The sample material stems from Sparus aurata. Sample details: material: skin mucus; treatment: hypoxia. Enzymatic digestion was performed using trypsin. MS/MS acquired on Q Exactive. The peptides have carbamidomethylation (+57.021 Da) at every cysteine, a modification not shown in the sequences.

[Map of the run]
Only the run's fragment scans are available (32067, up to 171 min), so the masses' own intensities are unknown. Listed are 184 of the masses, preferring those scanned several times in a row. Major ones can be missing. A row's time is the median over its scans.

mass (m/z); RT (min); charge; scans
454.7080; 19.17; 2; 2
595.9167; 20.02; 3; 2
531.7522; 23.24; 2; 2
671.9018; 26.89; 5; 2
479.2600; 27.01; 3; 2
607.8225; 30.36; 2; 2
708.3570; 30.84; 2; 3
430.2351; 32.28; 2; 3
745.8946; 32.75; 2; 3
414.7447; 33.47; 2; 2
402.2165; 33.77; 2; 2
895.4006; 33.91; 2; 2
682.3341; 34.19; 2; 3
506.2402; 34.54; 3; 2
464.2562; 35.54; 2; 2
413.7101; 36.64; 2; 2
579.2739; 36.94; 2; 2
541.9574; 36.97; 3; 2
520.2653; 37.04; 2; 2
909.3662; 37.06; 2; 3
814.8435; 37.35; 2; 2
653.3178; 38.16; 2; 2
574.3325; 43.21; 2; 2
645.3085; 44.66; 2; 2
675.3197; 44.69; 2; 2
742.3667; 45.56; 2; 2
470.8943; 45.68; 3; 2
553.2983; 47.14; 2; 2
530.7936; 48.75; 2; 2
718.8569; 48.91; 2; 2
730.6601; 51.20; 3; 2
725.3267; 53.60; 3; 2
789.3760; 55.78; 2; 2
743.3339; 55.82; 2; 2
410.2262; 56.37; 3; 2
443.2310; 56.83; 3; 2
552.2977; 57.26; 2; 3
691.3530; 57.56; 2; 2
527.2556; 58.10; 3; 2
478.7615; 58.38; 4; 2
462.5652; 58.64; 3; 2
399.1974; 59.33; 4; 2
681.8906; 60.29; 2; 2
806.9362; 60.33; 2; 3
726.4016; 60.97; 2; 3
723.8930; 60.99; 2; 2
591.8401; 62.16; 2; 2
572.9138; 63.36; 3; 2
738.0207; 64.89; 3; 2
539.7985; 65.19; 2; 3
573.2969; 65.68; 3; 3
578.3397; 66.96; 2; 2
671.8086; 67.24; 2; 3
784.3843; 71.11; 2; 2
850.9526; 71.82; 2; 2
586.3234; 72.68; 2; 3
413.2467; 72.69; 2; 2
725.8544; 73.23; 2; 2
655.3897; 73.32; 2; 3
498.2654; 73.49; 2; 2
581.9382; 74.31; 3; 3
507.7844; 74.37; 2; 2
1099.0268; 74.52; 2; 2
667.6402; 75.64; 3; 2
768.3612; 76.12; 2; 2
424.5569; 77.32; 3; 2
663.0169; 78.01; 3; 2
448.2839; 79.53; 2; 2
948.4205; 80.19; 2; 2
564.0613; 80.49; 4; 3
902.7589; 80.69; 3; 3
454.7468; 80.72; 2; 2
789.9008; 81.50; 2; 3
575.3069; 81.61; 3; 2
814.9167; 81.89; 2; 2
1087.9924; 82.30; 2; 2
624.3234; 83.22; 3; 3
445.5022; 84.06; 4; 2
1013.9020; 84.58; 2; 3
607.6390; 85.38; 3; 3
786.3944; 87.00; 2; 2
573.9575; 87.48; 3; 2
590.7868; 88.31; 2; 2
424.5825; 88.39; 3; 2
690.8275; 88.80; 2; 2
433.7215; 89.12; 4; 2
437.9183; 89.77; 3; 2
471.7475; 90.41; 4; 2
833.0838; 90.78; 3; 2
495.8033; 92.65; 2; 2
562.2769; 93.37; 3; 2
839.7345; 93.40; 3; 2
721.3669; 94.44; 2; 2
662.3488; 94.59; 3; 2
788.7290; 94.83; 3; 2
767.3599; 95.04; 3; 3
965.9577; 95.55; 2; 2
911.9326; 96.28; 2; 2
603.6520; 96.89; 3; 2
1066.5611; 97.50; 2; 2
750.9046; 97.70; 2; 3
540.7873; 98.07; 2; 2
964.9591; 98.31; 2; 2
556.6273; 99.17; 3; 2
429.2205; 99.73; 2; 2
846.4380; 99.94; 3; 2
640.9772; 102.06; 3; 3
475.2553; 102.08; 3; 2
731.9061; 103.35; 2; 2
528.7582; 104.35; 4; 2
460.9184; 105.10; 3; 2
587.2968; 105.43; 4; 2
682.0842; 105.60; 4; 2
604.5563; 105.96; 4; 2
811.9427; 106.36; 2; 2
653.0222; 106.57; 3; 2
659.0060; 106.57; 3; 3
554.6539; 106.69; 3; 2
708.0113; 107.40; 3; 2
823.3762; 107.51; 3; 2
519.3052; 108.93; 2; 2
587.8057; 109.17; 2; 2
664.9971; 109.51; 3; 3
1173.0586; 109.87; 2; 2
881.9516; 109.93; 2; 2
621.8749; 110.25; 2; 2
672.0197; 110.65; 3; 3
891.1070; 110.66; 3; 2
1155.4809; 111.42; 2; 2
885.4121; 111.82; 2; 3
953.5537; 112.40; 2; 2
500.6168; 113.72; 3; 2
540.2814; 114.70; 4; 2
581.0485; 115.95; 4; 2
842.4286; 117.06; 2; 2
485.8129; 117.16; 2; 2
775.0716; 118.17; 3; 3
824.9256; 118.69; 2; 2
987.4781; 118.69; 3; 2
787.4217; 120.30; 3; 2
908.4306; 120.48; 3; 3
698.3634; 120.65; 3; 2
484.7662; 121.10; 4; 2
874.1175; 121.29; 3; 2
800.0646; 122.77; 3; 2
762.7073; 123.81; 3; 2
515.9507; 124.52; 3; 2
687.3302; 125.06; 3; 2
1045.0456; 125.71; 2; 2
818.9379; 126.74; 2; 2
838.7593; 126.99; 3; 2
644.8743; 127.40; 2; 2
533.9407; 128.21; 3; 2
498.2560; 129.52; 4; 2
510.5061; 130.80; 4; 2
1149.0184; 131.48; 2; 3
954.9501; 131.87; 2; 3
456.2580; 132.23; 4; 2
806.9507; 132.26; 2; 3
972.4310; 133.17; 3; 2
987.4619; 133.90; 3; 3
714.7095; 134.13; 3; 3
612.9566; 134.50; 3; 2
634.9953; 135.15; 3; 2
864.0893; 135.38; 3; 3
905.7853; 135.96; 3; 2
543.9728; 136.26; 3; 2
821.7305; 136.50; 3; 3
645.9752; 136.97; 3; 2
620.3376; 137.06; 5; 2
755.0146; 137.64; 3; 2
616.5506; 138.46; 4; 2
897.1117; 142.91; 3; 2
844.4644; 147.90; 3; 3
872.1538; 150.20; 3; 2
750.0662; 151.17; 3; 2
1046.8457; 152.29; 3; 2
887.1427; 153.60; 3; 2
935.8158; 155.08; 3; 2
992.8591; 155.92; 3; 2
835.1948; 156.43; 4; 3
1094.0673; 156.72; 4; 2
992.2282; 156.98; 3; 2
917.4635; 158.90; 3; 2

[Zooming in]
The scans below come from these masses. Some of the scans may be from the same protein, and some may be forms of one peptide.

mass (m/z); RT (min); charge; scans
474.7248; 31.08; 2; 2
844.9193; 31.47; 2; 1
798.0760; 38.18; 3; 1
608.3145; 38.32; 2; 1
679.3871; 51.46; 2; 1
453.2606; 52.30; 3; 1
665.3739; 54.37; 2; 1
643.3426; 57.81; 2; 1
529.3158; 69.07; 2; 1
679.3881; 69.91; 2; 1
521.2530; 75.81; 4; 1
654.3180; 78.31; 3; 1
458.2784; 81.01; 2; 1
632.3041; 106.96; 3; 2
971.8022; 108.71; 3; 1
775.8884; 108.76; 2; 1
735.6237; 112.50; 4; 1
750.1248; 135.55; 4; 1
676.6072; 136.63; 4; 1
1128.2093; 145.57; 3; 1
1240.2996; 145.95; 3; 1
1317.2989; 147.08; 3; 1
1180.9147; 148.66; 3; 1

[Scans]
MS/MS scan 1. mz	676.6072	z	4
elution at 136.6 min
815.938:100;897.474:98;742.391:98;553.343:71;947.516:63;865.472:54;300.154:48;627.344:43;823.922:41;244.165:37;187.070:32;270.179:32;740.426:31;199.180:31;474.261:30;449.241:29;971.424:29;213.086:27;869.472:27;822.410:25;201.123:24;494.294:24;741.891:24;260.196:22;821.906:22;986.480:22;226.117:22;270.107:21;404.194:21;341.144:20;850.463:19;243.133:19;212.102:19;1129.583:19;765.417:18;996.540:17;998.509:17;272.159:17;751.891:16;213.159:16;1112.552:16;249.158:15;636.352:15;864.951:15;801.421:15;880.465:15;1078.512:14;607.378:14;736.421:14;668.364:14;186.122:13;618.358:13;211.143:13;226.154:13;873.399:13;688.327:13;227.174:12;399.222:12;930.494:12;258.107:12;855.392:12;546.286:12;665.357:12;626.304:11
Call: LRELDLEENKLECLPNEIAYLK as its M+1 isotope (0.99)
Assignments:
  260.196 y2
  494.294 y4
  607.378 y5
  736.421 y6
  850.463 y7
  947.516 y8
  474.261 y8++
  627.344 b5
  740.426 b6
  869.472 b7
  998.509 b8
  1112.552 b9
  741.891 b12++
  821.906 b13++
  930.494 y8-NH3
  668.364 b11-H2O++
  341.144 internal PNE
  688.327 internal PNEIAY
  742.391 b12++ iso1
  822.410 b13++ iso1

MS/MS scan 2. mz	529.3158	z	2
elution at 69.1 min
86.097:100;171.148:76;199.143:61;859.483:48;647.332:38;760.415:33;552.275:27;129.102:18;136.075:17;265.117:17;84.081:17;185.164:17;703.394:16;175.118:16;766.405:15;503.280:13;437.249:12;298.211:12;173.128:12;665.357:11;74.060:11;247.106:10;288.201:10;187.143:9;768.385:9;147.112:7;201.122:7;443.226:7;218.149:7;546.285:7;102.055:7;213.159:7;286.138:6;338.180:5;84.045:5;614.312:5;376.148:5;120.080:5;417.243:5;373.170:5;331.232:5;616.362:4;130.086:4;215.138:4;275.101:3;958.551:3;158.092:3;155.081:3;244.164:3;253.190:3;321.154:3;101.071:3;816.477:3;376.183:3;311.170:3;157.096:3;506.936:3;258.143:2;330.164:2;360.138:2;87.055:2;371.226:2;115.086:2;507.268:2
Call: VVVITEELR (0.99)
Assignments:
  175.118 y1
  288.201 y2
  417.243 y3
  546.285 y4
  647.332 y5
  760.415 y6
  859.483 y7
  958.551 y8
  199.143 b2
  298.211 b3
  158.092 y1-NH3
  171.148 a2
  185.164 internal VI-CO
  187.143 internal IT-CO
  213.159 internal VI
  215.138 internal IT
  360.138 internal TEE
  74.060 immonium T
  84.045 immonium E-H2O
  86.097 immonium L/I
  102.055 immonium E
Probably mixed in: IKEENPGISIGDIAK [z=3] - y1 147.112, y2 218.149, y3 331.232, b3 371.226, y5 503.280, b5 614.312, y6 616.362, y7 703.394, b7 768.385, y8 816.477

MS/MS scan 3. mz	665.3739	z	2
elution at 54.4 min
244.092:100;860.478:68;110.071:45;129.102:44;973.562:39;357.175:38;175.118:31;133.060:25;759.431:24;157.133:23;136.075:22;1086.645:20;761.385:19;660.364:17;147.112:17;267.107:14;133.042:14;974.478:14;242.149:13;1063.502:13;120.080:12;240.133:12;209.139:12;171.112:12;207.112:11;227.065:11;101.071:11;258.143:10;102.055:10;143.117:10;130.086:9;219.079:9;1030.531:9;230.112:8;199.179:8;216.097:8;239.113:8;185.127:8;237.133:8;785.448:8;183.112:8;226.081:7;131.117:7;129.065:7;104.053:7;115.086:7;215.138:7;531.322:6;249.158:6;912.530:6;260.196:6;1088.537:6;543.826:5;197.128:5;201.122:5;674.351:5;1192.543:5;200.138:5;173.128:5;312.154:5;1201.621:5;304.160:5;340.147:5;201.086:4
Call: DQLLTVEEVKR (0.99)
Assignments:
  175.118 y1
  531.322 y4
  660.364 y5
  759.431 y6
  860.478 y7
  973.562 y8
  1086.645 y9
  543.826 y9++
  244.092 b2
  357.175 b3
  226.081 b2-H2O
  227.065 b2-NH3
  340.147 b3-NH3
  216.097 a2
  173.128 internal TV-CO
  183.112 internal TV-H2O
  197.128 internal LT-H2O
  201.122 internal TV
  215.138 internal LT
  242.149 internal QL
  101.071 immonium Q
  102.055 immonium E

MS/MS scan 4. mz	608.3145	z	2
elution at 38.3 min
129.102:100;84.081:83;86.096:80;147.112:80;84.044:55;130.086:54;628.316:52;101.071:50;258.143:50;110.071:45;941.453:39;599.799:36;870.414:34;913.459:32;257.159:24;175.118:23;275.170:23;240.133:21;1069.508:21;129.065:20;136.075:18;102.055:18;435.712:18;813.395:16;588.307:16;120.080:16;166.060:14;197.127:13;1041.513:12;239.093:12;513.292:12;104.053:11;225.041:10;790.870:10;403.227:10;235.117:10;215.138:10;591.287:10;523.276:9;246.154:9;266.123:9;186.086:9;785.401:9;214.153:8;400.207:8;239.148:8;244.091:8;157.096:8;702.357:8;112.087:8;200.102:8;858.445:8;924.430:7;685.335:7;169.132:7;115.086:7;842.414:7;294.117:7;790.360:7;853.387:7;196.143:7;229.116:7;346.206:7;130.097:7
Call: RGWLDGQGAQK (0.99)
Assignments:
  147.112 y1
  275.170 y2
  346.206 y3
  403.227 y4
  588.307 y6
  400.207 b3
  513.292 b4
  628.316 b5
  685.335 b6
  813.395 b7
  870.414 b8
  435.712 b8++
  941.453 b9
  1069.508 b10
  129.102 y1-H2O
  130.086 y1-NH3
  257.159 y2-H2O
  258.143 y2-NH3
  1041.513 y10-H2O
  853.387 b8-NH3
  924.430 b9-NH3
  785.401 a7
  913.459 a9
  599.799 prec-NH3++
  129.065 internal GA
  186.086 internal GQ
  200.102 internal AQ
  229.116 internal LD
  84.044 immonium Q-NH3
  84.081 immonium K-NH3
  86.096 immonium L/I
  101.071 immonium Q
  112.087 immonium R-NH3

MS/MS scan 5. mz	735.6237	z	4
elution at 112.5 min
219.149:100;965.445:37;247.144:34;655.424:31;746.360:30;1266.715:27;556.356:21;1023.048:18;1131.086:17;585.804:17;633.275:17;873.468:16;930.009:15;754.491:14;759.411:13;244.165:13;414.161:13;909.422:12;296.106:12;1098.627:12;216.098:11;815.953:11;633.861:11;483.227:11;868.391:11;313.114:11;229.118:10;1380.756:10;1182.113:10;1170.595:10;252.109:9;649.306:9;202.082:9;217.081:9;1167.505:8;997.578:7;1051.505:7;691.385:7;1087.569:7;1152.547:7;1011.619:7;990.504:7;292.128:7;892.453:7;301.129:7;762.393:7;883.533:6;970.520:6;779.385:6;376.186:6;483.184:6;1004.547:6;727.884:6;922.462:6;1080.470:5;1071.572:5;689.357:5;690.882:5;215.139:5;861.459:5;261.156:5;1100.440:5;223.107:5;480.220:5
Call: no peptide assigned

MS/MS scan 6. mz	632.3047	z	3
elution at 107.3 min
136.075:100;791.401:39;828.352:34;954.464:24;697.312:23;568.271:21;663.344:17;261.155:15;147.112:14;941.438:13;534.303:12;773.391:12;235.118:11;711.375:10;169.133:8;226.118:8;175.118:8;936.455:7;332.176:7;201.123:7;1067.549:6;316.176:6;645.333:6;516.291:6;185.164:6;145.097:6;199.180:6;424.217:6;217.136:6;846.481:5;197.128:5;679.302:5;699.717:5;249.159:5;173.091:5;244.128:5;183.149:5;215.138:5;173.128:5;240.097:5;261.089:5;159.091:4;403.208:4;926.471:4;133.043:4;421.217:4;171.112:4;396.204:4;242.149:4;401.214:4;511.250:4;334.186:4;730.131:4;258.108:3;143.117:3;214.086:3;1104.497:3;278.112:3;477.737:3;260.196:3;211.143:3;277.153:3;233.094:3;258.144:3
Call: HPVSLEQYLMEGSYNK (0.99)
Assignments:
  147.112 y1
  261.155 y2
  424.217 y3
  511.250 y4
  568.271 y5
  697.312 y6
  828.352 y7
  941.438 y8
  1104.497 y9
  235.118 b2
  334.186 b3
  421.217 b4
  534.303 b5
  663.344 b6
  332.176 b6++
  791.401 b7
  396.204 b7++
  954.464 b8
  477.737 b8++
  1067.549 b9
  244.128 y2-NH3
  679.302 y6-H2O
  316.176 b3-H2O
  403.208 b4-H2O
  516.291 b5-H2O
  645.333 b6-H2O
  773.391 b7-H2O
  936.455 b8-H2O
  926.471 a8
  169.133 internal PV-CO
  173.128 internal SL-CO
  197.128 internal PV
  201.123 internal SL
  233.094 internal ME-CO
  240.097 internal EQ-H2O
  249.159 internal YL-CO
  258.108 internal EQ
  261.089 internal ME
  277.153 internal YL
  278.112 internal YN
  136.075 immonium Y

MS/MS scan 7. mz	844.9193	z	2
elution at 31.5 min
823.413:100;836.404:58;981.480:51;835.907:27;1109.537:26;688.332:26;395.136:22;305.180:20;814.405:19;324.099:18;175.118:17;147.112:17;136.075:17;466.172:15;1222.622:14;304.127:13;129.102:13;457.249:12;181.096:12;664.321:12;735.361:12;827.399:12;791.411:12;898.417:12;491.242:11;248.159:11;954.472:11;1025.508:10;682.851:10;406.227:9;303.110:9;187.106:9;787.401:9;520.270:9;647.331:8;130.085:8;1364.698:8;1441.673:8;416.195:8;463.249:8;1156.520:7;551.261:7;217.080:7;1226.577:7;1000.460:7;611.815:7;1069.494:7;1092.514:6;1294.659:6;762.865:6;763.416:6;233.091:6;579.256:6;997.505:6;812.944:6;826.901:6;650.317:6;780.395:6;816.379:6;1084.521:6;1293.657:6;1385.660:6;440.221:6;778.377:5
Call: RGYAR[Deamidated]SVYAGSGGTGTK (0.50); alternatively R[Deamidated]GYARSVYAGSGGTGTK (0.40)
The doubt is over which residue is modified.
Assignments under the best match:
  147.112 y1
  248.159 y2
  305.180 y3
  406.227 y4
  463.249 y5
  520.270 y6
  664.321 y8
  735.361 y9
  898.417 y10
  1084.521 y12
  791.411 b7
  954.472 b8
  1025.508 b9
  1226.577 b12
  1441.673 b15
  129.102 y1-H2O
  130.085 y1-NH3
  762.865 b16-H2O++
  763.416 a7
  835.907 prec-H2O++
  836.404 prec-NH3++
  136.075 immonium Y

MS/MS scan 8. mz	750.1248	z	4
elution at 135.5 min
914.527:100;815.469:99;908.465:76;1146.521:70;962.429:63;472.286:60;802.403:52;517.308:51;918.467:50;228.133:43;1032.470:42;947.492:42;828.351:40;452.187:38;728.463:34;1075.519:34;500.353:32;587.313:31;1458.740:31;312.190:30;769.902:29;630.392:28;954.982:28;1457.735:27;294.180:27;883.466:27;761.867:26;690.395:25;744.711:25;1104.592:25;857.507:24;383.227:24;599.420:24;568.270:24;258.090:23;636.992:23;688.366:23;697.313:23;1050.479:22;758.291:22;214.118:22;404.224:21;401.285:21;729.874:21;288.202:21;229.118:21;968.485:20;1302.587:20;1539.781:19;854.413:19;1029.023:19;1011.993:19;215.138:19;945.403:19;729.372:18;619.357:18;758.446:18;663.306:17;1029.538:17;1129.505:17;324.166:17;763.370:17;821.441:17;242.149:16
Relative to scan 6, the neutral mass is about 1102.58 Da heavier. Recurring here: that scan's y5, y6 and y7. Moved by the same mass, divided by the ion's charge: scan 6's b6++ to 883.466 (b15++ here), b8++ to 1029.023 (b17++ here).
Call: DIQTNVYIRHPVSLEQYLMEGSYNK (0.90)
Assignments:
  568.270 y5
  697.313 y6
  828.351 y7
  229.118 b2
  883.466 b15++
  1029.023 b17++
Probably mixed in: ADHQPLTEASYVNIPTIALCNTDSPLR [z=4] - y2 288.202, b4 452.187, y4 472.286, y5 587.313, b7 763.370, y7 802.403, y8 962.429, b10 1050.479, y9 1075.519, y13 1457.735

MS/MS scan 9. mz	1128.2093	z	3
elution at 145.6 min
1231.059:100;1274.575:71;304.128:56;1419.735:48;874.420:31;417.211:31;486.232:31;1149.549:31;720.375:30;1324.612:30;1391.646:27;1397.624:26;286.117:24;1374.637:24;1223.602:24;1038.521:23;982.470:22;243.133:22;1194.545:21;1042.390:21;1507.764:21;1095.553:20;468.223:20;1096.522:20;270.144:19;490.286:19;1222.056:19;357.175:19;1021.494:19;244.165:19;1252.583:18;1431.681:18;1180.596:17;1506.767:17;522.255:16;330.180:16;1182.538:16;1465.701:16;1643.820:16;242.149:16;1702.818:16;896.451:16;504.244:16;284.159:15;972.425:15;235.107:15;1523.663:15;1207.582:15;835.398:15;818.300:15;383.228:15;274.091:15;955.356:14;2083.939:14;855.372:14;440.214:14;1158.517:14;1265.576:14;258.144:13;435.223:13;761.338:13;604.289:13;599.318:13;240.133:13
Call: FSSISITVSPPDMFDDHSPVGAIFDTETLEK (0.99)
Assignments:
  490.286 y4
  720.375 y6
  835.398 y7
  982.470 y8
  1095.553 y9
  1223.602 y11
  1419.735 y13
  1506.767 y14
  1643.820 y15
  1182.538 y21++
  1231.059 y22++
  1274.575 y23++
  1374.637 y25++
  235.107 b2
  435.223 b4
  522.255 b5
  258.144 y2-H2O
  1222.056 y22-H2O++
  1465.701 y27-H2O++
  304.128 b3-H2O
  417.211 b4-H2O
  504.244 b5-H2O
  242.149 internal GAI
  243.133 internal LE
  284.159 internal VSP
  1507.764 y14 iso1

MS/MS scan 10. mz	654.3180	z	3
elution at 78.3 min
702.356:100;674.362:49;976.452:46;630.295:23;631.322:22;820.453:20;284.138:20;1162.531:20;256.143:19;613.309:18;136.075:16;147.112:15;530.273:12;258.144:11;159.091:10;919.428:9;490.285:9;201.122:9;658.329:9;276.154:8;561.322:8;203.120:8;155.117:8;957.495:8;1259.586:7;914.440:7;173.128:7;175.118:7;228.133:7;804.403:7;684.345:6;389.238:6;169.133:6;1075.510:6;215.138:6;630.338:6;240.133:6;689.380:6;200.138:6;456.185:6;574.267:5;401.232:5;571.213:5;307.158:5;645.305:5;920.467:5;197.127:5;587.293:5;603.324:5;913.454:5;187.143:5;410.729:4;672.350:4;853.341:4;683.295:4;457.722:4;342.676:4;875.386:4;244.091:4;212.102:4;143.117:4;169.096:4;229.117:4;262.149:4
Call: RMIETAPWGDDQATIEK (0.99)
Assignments:
  147.112 y1
  276.154 y2
  389.238 y3
  490.285 y4
  561.322 y5
  689.380 y6
  804.403 y7
  919.428 y8
  976.452 y9
  1162.531 y10
  1259.586 y11
  630.295 y11++
  401.232 b3
  530.273 b4
  631.322 b5
  702.356 b6
  258.144 y2-H2O
  672.350 y6-NH3
  613.309 b5-H2O
  307.158 b5-H2O++
  684.345 b6-H2O
  342.676 b6-H2O++
  603.324 a5
  674.362 a6
  169.096 internal AP
  187.143 internal TI-CO
  197.127 internal TI-H2O
  215.138 internal TI
  244.091 internal DQ
  256.143 internal PW-CO
  284.138 internal PW
  456.185 internal PWGD
  571.213 internal PWGDD
  159.091 immonium W

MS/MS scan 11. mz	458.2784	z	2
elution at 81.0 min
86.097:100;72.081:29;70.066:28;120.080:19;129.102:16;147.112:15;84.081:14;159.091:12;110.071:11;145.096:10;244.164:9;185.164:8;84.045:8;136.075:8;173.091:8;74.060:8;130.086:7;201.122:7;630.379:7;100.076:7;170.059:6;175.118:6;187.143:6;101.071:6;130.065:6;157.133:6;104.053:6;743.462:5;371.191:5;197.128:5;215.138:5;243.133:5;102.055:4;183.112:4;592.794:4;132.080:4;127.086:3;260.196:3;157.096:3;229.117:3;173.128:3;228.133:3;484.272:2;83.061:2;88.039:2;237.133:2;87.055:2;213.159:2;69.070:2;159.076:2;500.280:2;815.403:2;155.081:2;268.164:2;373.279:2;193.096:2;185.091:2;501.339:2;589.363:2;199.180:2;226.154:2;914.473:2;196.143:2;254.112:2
Call: ATLEQLLK (0.99)
Assignments:
  147.112 y1
  260.196 y2
  373.279 y3
  501.339 y4
  630.379 y5
  743.462 y6
  173.091 b2
  129.102 y1-H2O
  130.086 y1-NH3
  155.081 b2-H2O
  268.164 b3-H2O
  145.096 a2
  371.191 internal LEQ
  484.272 internal LEQL
  74.060 immonium T
  84.045 immonium E-H2O
  84.081 immonium K-NH3
  86.097 immonium L/I
  101.071 immonium Q
  102.055 immonium E

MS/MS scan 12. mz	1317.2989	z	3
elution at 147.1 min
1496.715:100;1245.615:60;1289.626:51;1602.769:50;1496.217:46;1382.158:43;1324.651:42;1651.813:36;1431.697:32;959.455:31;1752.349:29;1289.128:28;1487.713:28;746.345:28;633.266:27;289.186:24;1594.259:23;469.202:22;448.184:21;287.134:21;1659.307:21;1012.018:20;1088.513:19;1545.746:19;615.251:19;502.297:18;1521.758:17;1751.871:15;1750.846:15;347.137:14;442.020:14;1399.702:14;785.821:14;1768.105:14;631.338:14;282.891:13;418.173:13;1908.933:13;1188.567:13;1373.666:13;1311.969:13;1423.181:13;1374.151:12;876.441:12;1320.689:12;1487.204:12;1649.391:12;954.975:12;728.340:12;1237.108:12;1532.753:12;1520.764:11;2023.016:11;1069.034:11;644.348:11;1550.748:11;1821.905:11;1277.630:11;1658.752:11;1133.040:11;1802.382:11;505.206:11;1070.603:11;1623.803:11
Call: SQMTGQINVEVDASPQQDLSAVMAEIREQYENVAAK (0.99)
Assignments:
  289.186 y3
  502.297 y5
  631.338 y6
  1320.689 y11
  1520.764 y13
  1651.813 y14
  1750.846 y15
  1821.905 y16
  1908.933 y17
  954.975 y17++
  1069.034 y19++
  1245.615 y22++
  1289.128 y23++
  1324.651 y24++
  1382.158 y25++
  1431.697 y26++
  1496.217 y27++
  1545.746 y28++
  1602.769 y29++
  1659.307 y30++
  1751.871 y32++
  1802.382 y33++
  347.137 b3
  448.184 b4
  505.206 b5
  633.266 b6
  746.345 b7
  959.455 b9
  1088.513 b10
  1188.567 y21-NH3++
  1237.108 y22-NH3++
  1373.666 y25-NH3++
  1423.181 y26-NH3++
  1487.204 y27-H2O++
  1487.713 y27-NH3++
  1594.259 y29-NH3++
  615.251 b6-H2O
  728.340 b7-H2O
  287.134 internal TGQ
  418.173 internal QMTG
  469.202 internal PQQD
  1289.626 y23++ iso1
  1496.715 y27++ iso1
  1521.758 y13 iso1

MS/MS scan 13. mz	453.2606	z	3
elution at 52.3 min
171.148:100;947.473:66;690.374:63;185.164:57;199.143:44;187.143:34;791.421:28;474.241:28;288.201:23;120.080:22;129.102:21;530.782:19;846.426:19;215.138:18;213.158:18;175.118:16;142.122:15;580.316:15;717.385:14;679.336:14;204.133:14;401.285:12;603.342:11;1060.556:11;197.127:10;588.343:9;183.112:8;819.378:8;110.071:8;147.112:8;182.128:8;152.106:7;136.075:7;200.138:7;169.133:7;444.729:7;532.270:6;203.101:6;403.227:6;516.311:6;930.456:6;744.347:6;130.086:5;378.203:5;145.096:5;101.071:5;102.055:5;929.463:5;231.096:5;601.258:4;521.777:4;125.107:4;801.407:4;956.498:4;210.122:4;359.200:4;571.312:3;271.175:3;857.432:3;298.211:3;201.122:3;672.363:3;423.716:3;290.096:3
Against scan 2, this peptide measures about 300.14 Da heavier. Shared peaks include scan 2's b2 and b3. Shifted by that mass: that scan's y2 to 588.343 (y5 here), y3 to 717.385 (y6 here), y4 to 846.426 (y7 here), y5 to 947.473 (y8 here), y6 to 1060.556 (y9 here).
Call: VVVITEELRN[Deamidated]GK (0.98)
Assignments:
  147.112 y1
  204.133 y2
  588.343 y5
  717.385 y6
  359.200 y6++
  846.426 y7
  423.716 y7++
  947.473 y8
  474.241 y8++
  1060.556 y9
  530.782 y9++
  580.316 y10++
  199.143 b2
  298.211 b3
  129.102 y1-H2O
  130.086 y1-NH3
  571.312 y5-NH3
  929.463 y8-H2O
  930.456 y8-NH3
  521.777 y9-H2O++
  171.148 a2
  185.164 internal VI-CO
  187.143 internal IT-CO
  197.127 internal IT-H2O
  203.101 internal TE-CO
  213.158 internal VI
  215.138 internal IT
  231.096 internal TE
  102.055 immonium E

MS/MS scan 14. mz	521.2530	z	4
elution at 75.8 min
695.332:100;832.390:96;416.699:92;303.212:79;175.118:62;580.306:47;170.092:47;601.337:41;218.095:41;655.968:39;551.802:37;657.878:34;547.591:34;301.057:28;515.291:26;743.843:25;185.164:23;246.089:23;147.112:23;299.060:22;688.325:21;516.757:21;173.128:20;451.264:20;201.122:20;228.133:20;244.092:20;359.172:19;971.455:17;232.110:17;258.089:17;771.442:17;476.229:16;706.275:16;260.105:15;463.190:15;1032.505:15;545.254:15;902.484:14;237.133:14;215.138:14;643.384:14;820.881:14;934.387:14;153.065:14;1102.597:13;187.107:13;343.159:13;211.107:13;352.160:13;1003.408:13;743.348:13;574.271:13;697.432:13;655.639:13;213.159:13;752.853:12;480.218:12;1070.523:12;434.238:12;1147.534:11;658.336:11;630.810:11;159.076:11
Call: VQDVHQDLDSIHDEYLR (0.99)
Assignments:
  175.118 y1
  451.264 y3
  580.306 y4
  695.332 y5
  832.390 y6
  416.699 y6++
  1032.505 y8
  516.757 y8++
  1147.534 y9
  574.271 y9++
  630.810 y10++
  688.325 y11++
  820.881 y13++
  547.591 y13+++
  228.133 b2
  343.159 b3
  434.238 y3-NH3
  743.348 y12-H2O++
  743.843 y12-NH3++
  211.107 b2-NH3
  173.128 internal SI-CO
  201.122 internal SI
  237.133 internal VH
  244.092 internal QD
  352.160 internal DVH
  480.218 internal QDVH

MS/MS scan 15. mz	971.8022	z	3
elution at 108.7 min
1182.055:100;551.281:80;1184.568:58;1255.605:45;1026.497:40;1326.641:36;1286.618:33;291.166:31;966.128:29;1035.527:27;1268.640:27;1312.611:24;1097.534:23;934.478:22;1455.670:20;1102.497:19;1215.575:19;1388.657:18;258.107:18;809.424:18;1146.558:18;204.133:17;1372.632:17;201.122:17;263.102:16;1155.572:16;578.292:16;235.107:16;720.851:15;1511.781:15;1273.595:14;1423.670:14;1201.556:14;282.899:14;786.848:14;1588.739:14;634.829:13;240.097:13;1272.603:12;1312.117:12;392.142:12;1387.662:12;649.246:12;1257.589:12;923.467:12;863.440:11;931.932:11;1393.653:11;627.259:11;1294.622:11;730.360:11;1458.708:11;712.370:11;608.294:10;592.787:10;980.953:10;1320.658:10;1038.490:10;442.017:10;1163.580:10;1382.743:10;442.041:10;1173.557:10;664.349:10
Call: GIVDTEDRDTLATAEAASAGFRDPYSGK (0.90)
Assignments:
  204.133 y2
  291.166 y3
  551.281 y5
  1026.497 y9
  1097.534 y10
  1184.568 y11
  592.787 y11++
  1255.605 y12
  1326.641 y13
  1455.670 y14
  1102.497 b10
  1215.575 b11
  608.294 b11++
  1286.618 b12
  1387.662 b13
  1458.708 b14
  1182.055 b23++
  1312.117 b25++
  720.851 b14-H2O++
  966.128 prec-NH3+++
  1312.611 b25++ iso1
  1388.657 b13 iso1

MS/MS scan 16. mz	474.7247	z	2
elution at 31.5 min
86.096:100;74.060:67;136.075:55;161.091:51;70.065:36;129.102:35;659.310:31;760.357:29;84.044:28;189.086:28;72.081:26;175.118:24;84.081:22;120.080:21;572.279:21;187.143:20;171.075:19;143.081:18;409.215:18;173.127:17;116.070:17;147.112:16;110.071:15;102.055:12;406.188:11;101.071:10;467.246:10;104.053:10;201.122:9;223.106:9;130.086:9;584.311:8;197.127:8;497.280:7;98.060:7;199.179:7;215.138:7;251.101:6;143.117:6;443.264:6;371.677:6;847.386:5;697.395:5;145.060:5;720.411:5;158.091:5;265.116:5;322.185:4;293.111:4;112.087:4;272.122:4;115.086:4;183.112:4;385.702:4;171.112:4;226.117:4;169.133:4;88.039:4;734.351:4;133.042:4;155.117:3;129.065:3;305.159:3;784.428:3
Call: TSTSYSFR (0.99)
Assignments:
  175.118 y1
  322.185 y2
  409.215 y3
  572.279 y4
  659.310 y5
  760.357 y6
  847.386 y7
  189.086 b2
  158.091 y1-NH3
  305.159 y2-NH3
  371.677 y6-H2O++
  171.075 b2-H2O
  272.122 b3-H2O
  74.060 a1
  161.091 a2
  223.106 internal SY-CO
  251.101 internal SY
  112.087 immonium R-NH3
  120.080 immonium F
  136.075 immonium Y

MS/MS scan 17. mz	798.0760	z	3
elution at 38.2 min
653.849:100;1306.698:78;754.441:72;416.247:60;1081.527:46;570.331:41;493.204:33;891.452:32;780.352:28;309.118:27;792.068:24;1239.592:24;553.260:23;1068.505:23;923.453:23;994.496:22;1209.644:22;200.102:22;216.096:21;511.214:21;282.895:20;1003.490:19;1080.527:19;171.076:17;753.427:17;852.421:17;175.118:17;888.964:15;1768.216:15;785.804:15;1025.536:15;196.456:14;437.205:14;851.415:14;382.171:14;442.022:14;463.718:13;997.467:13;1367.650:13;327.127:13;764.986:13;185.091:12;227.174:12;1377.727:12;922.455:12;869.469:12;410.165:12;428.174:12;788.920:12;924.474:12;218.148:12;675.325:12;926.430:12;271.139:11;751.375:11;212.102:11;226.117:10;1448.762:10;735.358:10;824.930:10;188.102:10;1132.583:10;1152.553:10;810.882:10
Call: SQTTQAQAGAAAPPDKDPQLPTAK (0.90)
Assignments:
  218.148 y2
  416.247 y4
  754.441 y7
  869.469 y8
  1209.644 y11
  1306.698 y12
  653.849 y12++
  1377.727 y13
  1448.762 y14
  788.920 y16++
  216.096 b2
  926.430 b10-H2O
  997.467 b11-H2O
  1068.505 b12-H2O
  810.882 b17-H2O++
  188.102 a2
  792.068 prec-H2O+++
  200.102 internal AGA
  271.139 internal AQA
  553.260 internal PPDKD

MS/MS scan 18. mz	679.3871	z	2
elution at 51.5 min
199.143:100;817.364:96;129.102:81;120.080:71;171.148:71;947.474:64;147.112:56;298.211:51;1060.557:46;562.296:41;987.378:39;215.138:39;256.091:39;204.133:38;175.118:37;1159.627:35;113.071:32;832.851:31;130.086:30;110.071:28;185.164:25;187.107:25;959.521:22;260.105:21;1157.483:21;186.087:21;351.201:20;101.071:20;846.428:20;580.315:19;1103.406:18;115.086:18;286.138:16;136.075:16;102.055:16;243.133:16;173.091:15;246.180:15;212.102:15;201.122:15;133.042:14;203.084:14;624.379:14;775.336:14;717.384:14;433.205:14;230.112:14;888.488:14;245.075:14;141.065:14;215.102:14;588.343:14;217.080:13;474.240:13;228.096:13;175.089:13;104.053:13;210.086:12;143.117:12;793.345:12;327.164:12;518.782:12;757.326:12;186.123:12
The same neutral mass as scan 13, in a different charge state. Recurring here: scan 13's y2, y5, y6, y7, y8, y8++, y9 and y10++.
Call: VVVITEELRN[Deamidated]GK (0.99)
Assignments:
  147.112 y1
  204.133 y2
  588.343 y5
  717.384 y6
  846.428 y7
  947.474 y8
  474.240 y8++
  1060.557 y9
  1159.627 y10
  580.315 y10++
  199.143 b2
  298.211 b3
  129.102 y1-H2O
  130.086 y1-NH3
  186.123 y2-H2O
  187.107 y2-NH3
  171.148 a2
  102.055 immonium E

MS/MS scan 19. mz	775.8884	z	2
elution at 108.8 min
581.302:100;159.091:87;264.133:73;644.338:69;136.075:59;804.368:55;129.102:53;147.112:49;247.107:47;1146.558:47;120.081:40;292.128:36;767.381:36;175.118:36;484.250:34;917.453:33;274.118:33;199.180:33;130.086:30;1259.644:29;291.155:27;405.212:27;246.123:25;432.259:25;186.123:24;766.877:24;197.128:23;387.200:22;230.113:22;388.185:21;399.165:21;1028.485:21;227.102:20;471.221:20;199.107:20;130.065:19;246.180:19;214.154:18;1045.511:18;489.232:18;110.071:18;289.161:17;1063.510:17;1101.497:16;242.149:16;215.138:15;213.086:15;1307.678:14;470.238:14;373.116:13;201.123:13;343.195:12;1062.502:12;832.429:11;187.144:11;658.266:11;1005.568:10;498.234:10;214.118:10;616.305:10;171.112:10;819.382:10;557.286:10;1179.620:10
Call: QYLTQICPDWVK (0.99)
Assignments:
  147.112 y1
  246.180 y2
  432.259 y3
  644.338 y5
  804.368 y6
  917.453 y7
  1045.511 y8
  1146.558 y9
  1259.644 y10
  292.128 b2
  405.212 b3
  129.102 y1-H2O
  130.086 y1-NH3
  1028.485 y8-NH3
  274.118 b2-H2O
  387.200 b3-H2O
  388.185 b3-NH3
  489.232 b4-NH3
  616.305 b5-H2O
  1101.497 b9-H2O
  264.133 a2
  766.877 prec-H2O++
  187.144 internal LT-CO
  197.128 internal LT-H2O
  213.086 internal PD
  214.154 internal QI-CO
  215.138 internal LT
  230.113 internal TQ
  242.149 internal QI
  343.195 internal LTQ
  373.116 internal CPD
  399.165 internal PDW
  498.234 internal PDWV
  136.075 immonium Y
  159.091 immonium W
  767.381 prec-H2O++ iso1

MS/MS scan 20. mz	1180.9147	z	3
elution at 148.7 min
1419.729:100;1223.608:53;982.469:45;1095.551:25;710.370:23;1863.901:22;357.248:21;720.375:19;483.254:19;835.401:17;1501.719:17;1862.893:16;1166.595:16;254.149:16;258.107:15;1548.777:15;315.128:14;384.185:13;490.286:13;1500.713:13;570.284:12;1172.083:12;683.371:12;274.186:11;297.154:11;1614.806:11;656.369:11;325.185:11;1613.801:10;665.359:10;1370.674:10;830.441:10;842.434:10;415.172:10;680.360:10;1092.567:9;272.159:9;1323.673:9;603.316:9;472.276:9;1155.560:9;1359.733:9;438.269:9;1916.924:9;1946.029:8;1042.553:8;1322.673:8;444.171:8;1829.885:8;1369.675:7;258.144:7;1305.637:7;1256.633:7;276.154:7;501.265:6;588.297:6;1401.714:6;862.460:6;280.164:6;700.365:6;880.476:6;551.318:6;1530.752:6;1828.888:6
Call: RFSSISITVSPPDMFDDHSPVGAIFDTETLEK as its M+2 isotope (0.90)
Assignments:
  276.154 y2
  490.286 y4
  720.375 y6
  835.401 y7
  982.469 y8
  1095.551 y9
  1166.595 y10
  1223.608 y11
  1322.673 y12
  1419.729 y13
  710.370 y13++
  258.144 y2-H2O
  472.276 y4-H2O
  1401.714 y13-H2O
  1501.719 b14-NH3
  254.149 internal PVG
  325.185 internal PVGA
  438.269 internal PVGAI
  1323.673 y12 iso1

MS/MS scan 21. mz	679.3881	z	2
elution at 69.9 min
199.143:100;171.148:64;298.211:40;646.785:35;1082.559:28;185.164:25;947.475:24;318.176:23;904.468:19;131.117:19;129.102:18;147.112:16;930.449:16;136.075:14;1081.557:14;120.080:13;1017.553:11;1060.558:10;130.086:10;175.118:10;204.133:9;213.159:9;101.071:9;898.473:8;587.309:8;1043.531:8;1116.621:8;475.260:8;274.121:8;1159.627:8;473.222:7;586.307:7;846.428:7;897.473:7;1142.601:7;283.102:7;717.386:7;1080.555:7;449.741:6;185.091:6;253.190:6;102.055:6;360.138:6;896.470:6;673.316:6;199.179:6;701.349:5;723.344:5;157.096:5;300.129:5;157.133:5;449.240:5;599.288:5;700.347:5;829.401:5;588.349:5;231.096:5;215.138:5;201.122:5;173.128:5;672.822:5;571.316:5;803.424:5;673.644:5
Call: VVVITEELR[Deamidated]NGK (0.45); alternatively VVVITEELRN[Deamidated]GK (0.40)
The doubt is over which residue is modified.
Assignments under the best match:
  147.112 y1
  204.133 y2
  318.176 y3
  475.260 y4
  588.349 y5
  717.386 y6
  846.428 y7
  947.475 y8
  1060.558 y9
  1159.627 y10
  199.143 b2
  298.211 b3
  129.102 y1-H2O
  130.086 y1-NH3
  571.316 y5-NH3
  829.401 y7-NH3
  930.449 y8-NH3
  1043.531 y9-NH3
  1142.601 y10-NH3
  171.148 a2
  185.164 internal VI-CO
  213.159 internal VI
  215.138 internal IT
  231.096 internal TE
  360.138 internal TEE
  473.222 internal ITEE
  102.055 immonium E

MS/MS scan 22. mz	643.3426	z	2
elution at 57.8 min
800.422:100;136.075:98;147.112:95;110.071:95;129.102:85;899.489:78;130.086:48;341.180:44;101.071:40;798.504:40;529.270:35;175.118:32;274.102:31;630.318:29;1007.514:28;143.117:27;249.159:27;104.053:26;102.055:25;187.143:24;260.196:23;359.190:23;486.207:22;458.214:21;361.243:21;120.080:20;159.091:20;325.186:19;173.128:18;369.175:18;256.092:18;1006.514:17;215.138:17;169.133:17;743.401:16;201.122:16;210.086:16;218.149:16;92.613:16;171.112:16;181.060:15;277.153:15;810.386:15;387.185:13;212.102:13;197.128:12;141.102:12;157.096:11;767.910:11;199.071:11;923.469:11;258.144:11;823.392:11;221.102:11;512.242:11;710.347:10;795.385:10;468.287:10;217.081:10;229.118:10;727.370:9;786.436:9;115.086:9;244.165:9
Call: ESGIVGLTPQER (0.99)
Assignments:
  175.118 y1
  529.270 y4
  630.318 y5
  743.401 y6
  800.422 y7
  899.489 y8
  217.081 b2
  274.102 b3
  387.185 b4
  512.242 y4-NH3
  199.071 b2-H2O
  256.092 b3-H2O
  369.175 b4-H2O
  102.055 a1
  359.190 a4
  258.144 internal SGI
  101.071 immonium Q
Probably mixed in: YGQHPNIITLK [z=2] - y1 147.112, y2 260.196, y3 361.243, b4 486.207, y7 798.504, b7 810.386, b8 923.469

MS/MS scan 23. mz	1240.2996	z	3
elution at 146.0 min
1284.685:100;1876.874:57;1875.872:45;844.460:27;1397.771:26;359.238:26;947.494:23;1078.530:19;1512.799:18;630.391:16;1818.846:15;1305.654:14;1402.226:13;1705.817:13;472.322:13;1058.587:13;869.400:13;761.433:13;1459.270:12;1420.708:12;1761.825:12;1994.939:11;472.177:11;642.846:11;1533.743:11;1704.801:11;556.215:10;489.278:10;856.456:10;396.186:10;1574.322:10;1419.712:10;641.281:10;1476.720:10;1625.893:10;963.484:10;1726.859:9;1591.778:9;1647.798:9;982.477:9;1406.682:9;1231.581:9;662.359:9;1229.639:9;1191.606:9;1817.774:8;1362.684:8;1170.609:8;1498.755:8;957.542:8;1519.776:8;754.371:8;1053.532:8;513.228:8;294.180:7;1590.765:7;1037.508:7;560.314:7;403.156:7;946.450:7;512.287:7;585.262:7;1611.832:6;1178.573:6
Call: EIGNCTQITNLDLQHNELLDLPETIGNLASINR (0.90)
Assignments:
  489.278 y4
  560.314 y5
  844.460 y8
  957.542 y9
  1058.587 y10
  1284.685 y12
  642.846 y12++
  1397.771 y13
  1512.799 y14
  1625.893 y15
  1402.226 y25++
  869.400 b15++
  1170.609 y11-NH3
  1229.639 y22-NH3++
  396.186 b4-H2O
  556.215 b5-H2O

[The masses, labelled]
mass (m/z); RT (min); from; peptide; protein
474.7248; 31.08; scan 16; TSTSYSFR; krt94 (or a close relative)
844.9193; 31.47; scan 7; RGYAR[Deamidated]SVYAGSGGTGTK (site uncertain); krt94 (or a close relative)
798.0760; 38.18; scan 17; SQTTQAQAGAAAPPDKDPQLPTAK; si:dkey-12j5.1
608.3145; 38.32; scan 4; RGWLDGQGAQK; DSP
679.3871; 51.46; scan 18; VVVITEELRN[Deamidated]GK; krt94 (or a close relative)
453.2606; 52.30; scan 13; VVVITEELRN[Deamidated]GK; krt94 (or a close relative)
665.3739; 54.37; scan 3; DQLLTVEEVKR; DSP
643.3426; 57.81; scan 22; ESGIVGLTPQER; si:dkey-12j5.1
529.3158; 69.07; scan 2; VVVITEELR; krt94 (or a close relative)
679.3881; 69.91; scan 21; VVVITEELR[Deamidated]NGK (site uncertain); krt94 (or a close relative)
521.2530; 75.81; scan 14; VQDVHQDLDSIHDEYLR; DSP
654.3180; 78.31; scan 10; RMIETAPWGDDQATIEK; DSP
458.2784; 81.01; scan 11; ATLEQLLK; DSP
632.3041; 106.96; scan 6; HPVSLEQYLMEGSYNK; PSMD8
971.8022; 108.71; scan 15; GIVDTEDRDTLATAEAASAGFRDPYSGK; DSP
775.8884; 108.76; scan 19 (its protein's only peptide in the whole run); QYLTQICPDWVK; Spau-UAA (rests on one peptide)
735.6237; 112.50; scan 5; no label; -
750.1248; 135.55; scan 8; DIQTNVYIRHPVSLEQYLMEGSYNK; PSMD8
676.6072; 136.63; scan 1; LRELDLEENKLECLPNEIAYLK as its M+1 isotope; SHOC2
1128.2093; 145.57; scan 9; FSSISITVSPPDMFDDHSPVGAIFDTETLEK; DSP
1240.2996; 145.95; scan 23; EIGNCTQITNLDLQHNELLDLPETIGNLASINR; SHOC2
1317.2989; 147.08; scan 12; SQMTGQINVEVDASPQQDLSAVMAEIREQYENVAAK; krt94 (or a close relative)
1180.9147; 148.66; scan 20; RFSSISITVSPPDMFDDHSPVGAIFDTETLEK as its M+2 isotope; DSP

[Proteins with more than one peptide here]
- Scans 1 and 23: 2 peptides of Leucine-rich repeat protein SHOC-2 (SHOC2, A0A671VR39). These scans cover residues 256-288 and 450-471 of its 582 residues.
- Scans 2, 7, 12, 13, 16, 18 and 21: 5 peptides of Keratin 15 (krt94, A0A671TYG0). These scans cover residues 5-12, 36-52, 261-296 and 437-448 of its 457 residues.
- Scans 3, 4, 9, 10, 11, 14, 15 and 20: 8 peptides of Desmoplakin (DSP, A0A671Y523). These scans cover residues 197-213, 712-728, 1082-1092, 1834-1841, 1921-1948, 2446-2477 and 2600-2610 of its 2715 residues.
- Scans 6 and 8: 2 peptides of 26S proteasome non-ATPase regulatory subunit 8 (PSMD8, A0A671XM59). These scans cover residues 134-158 of its 265 residues.
- Scans 17 and 22: 2 peptides of Si:dkey-12j5.1 (si:dkey-12j5.1, A0A671TP69). These scans cover residues 23-34 and 156-179 of its 418 residues.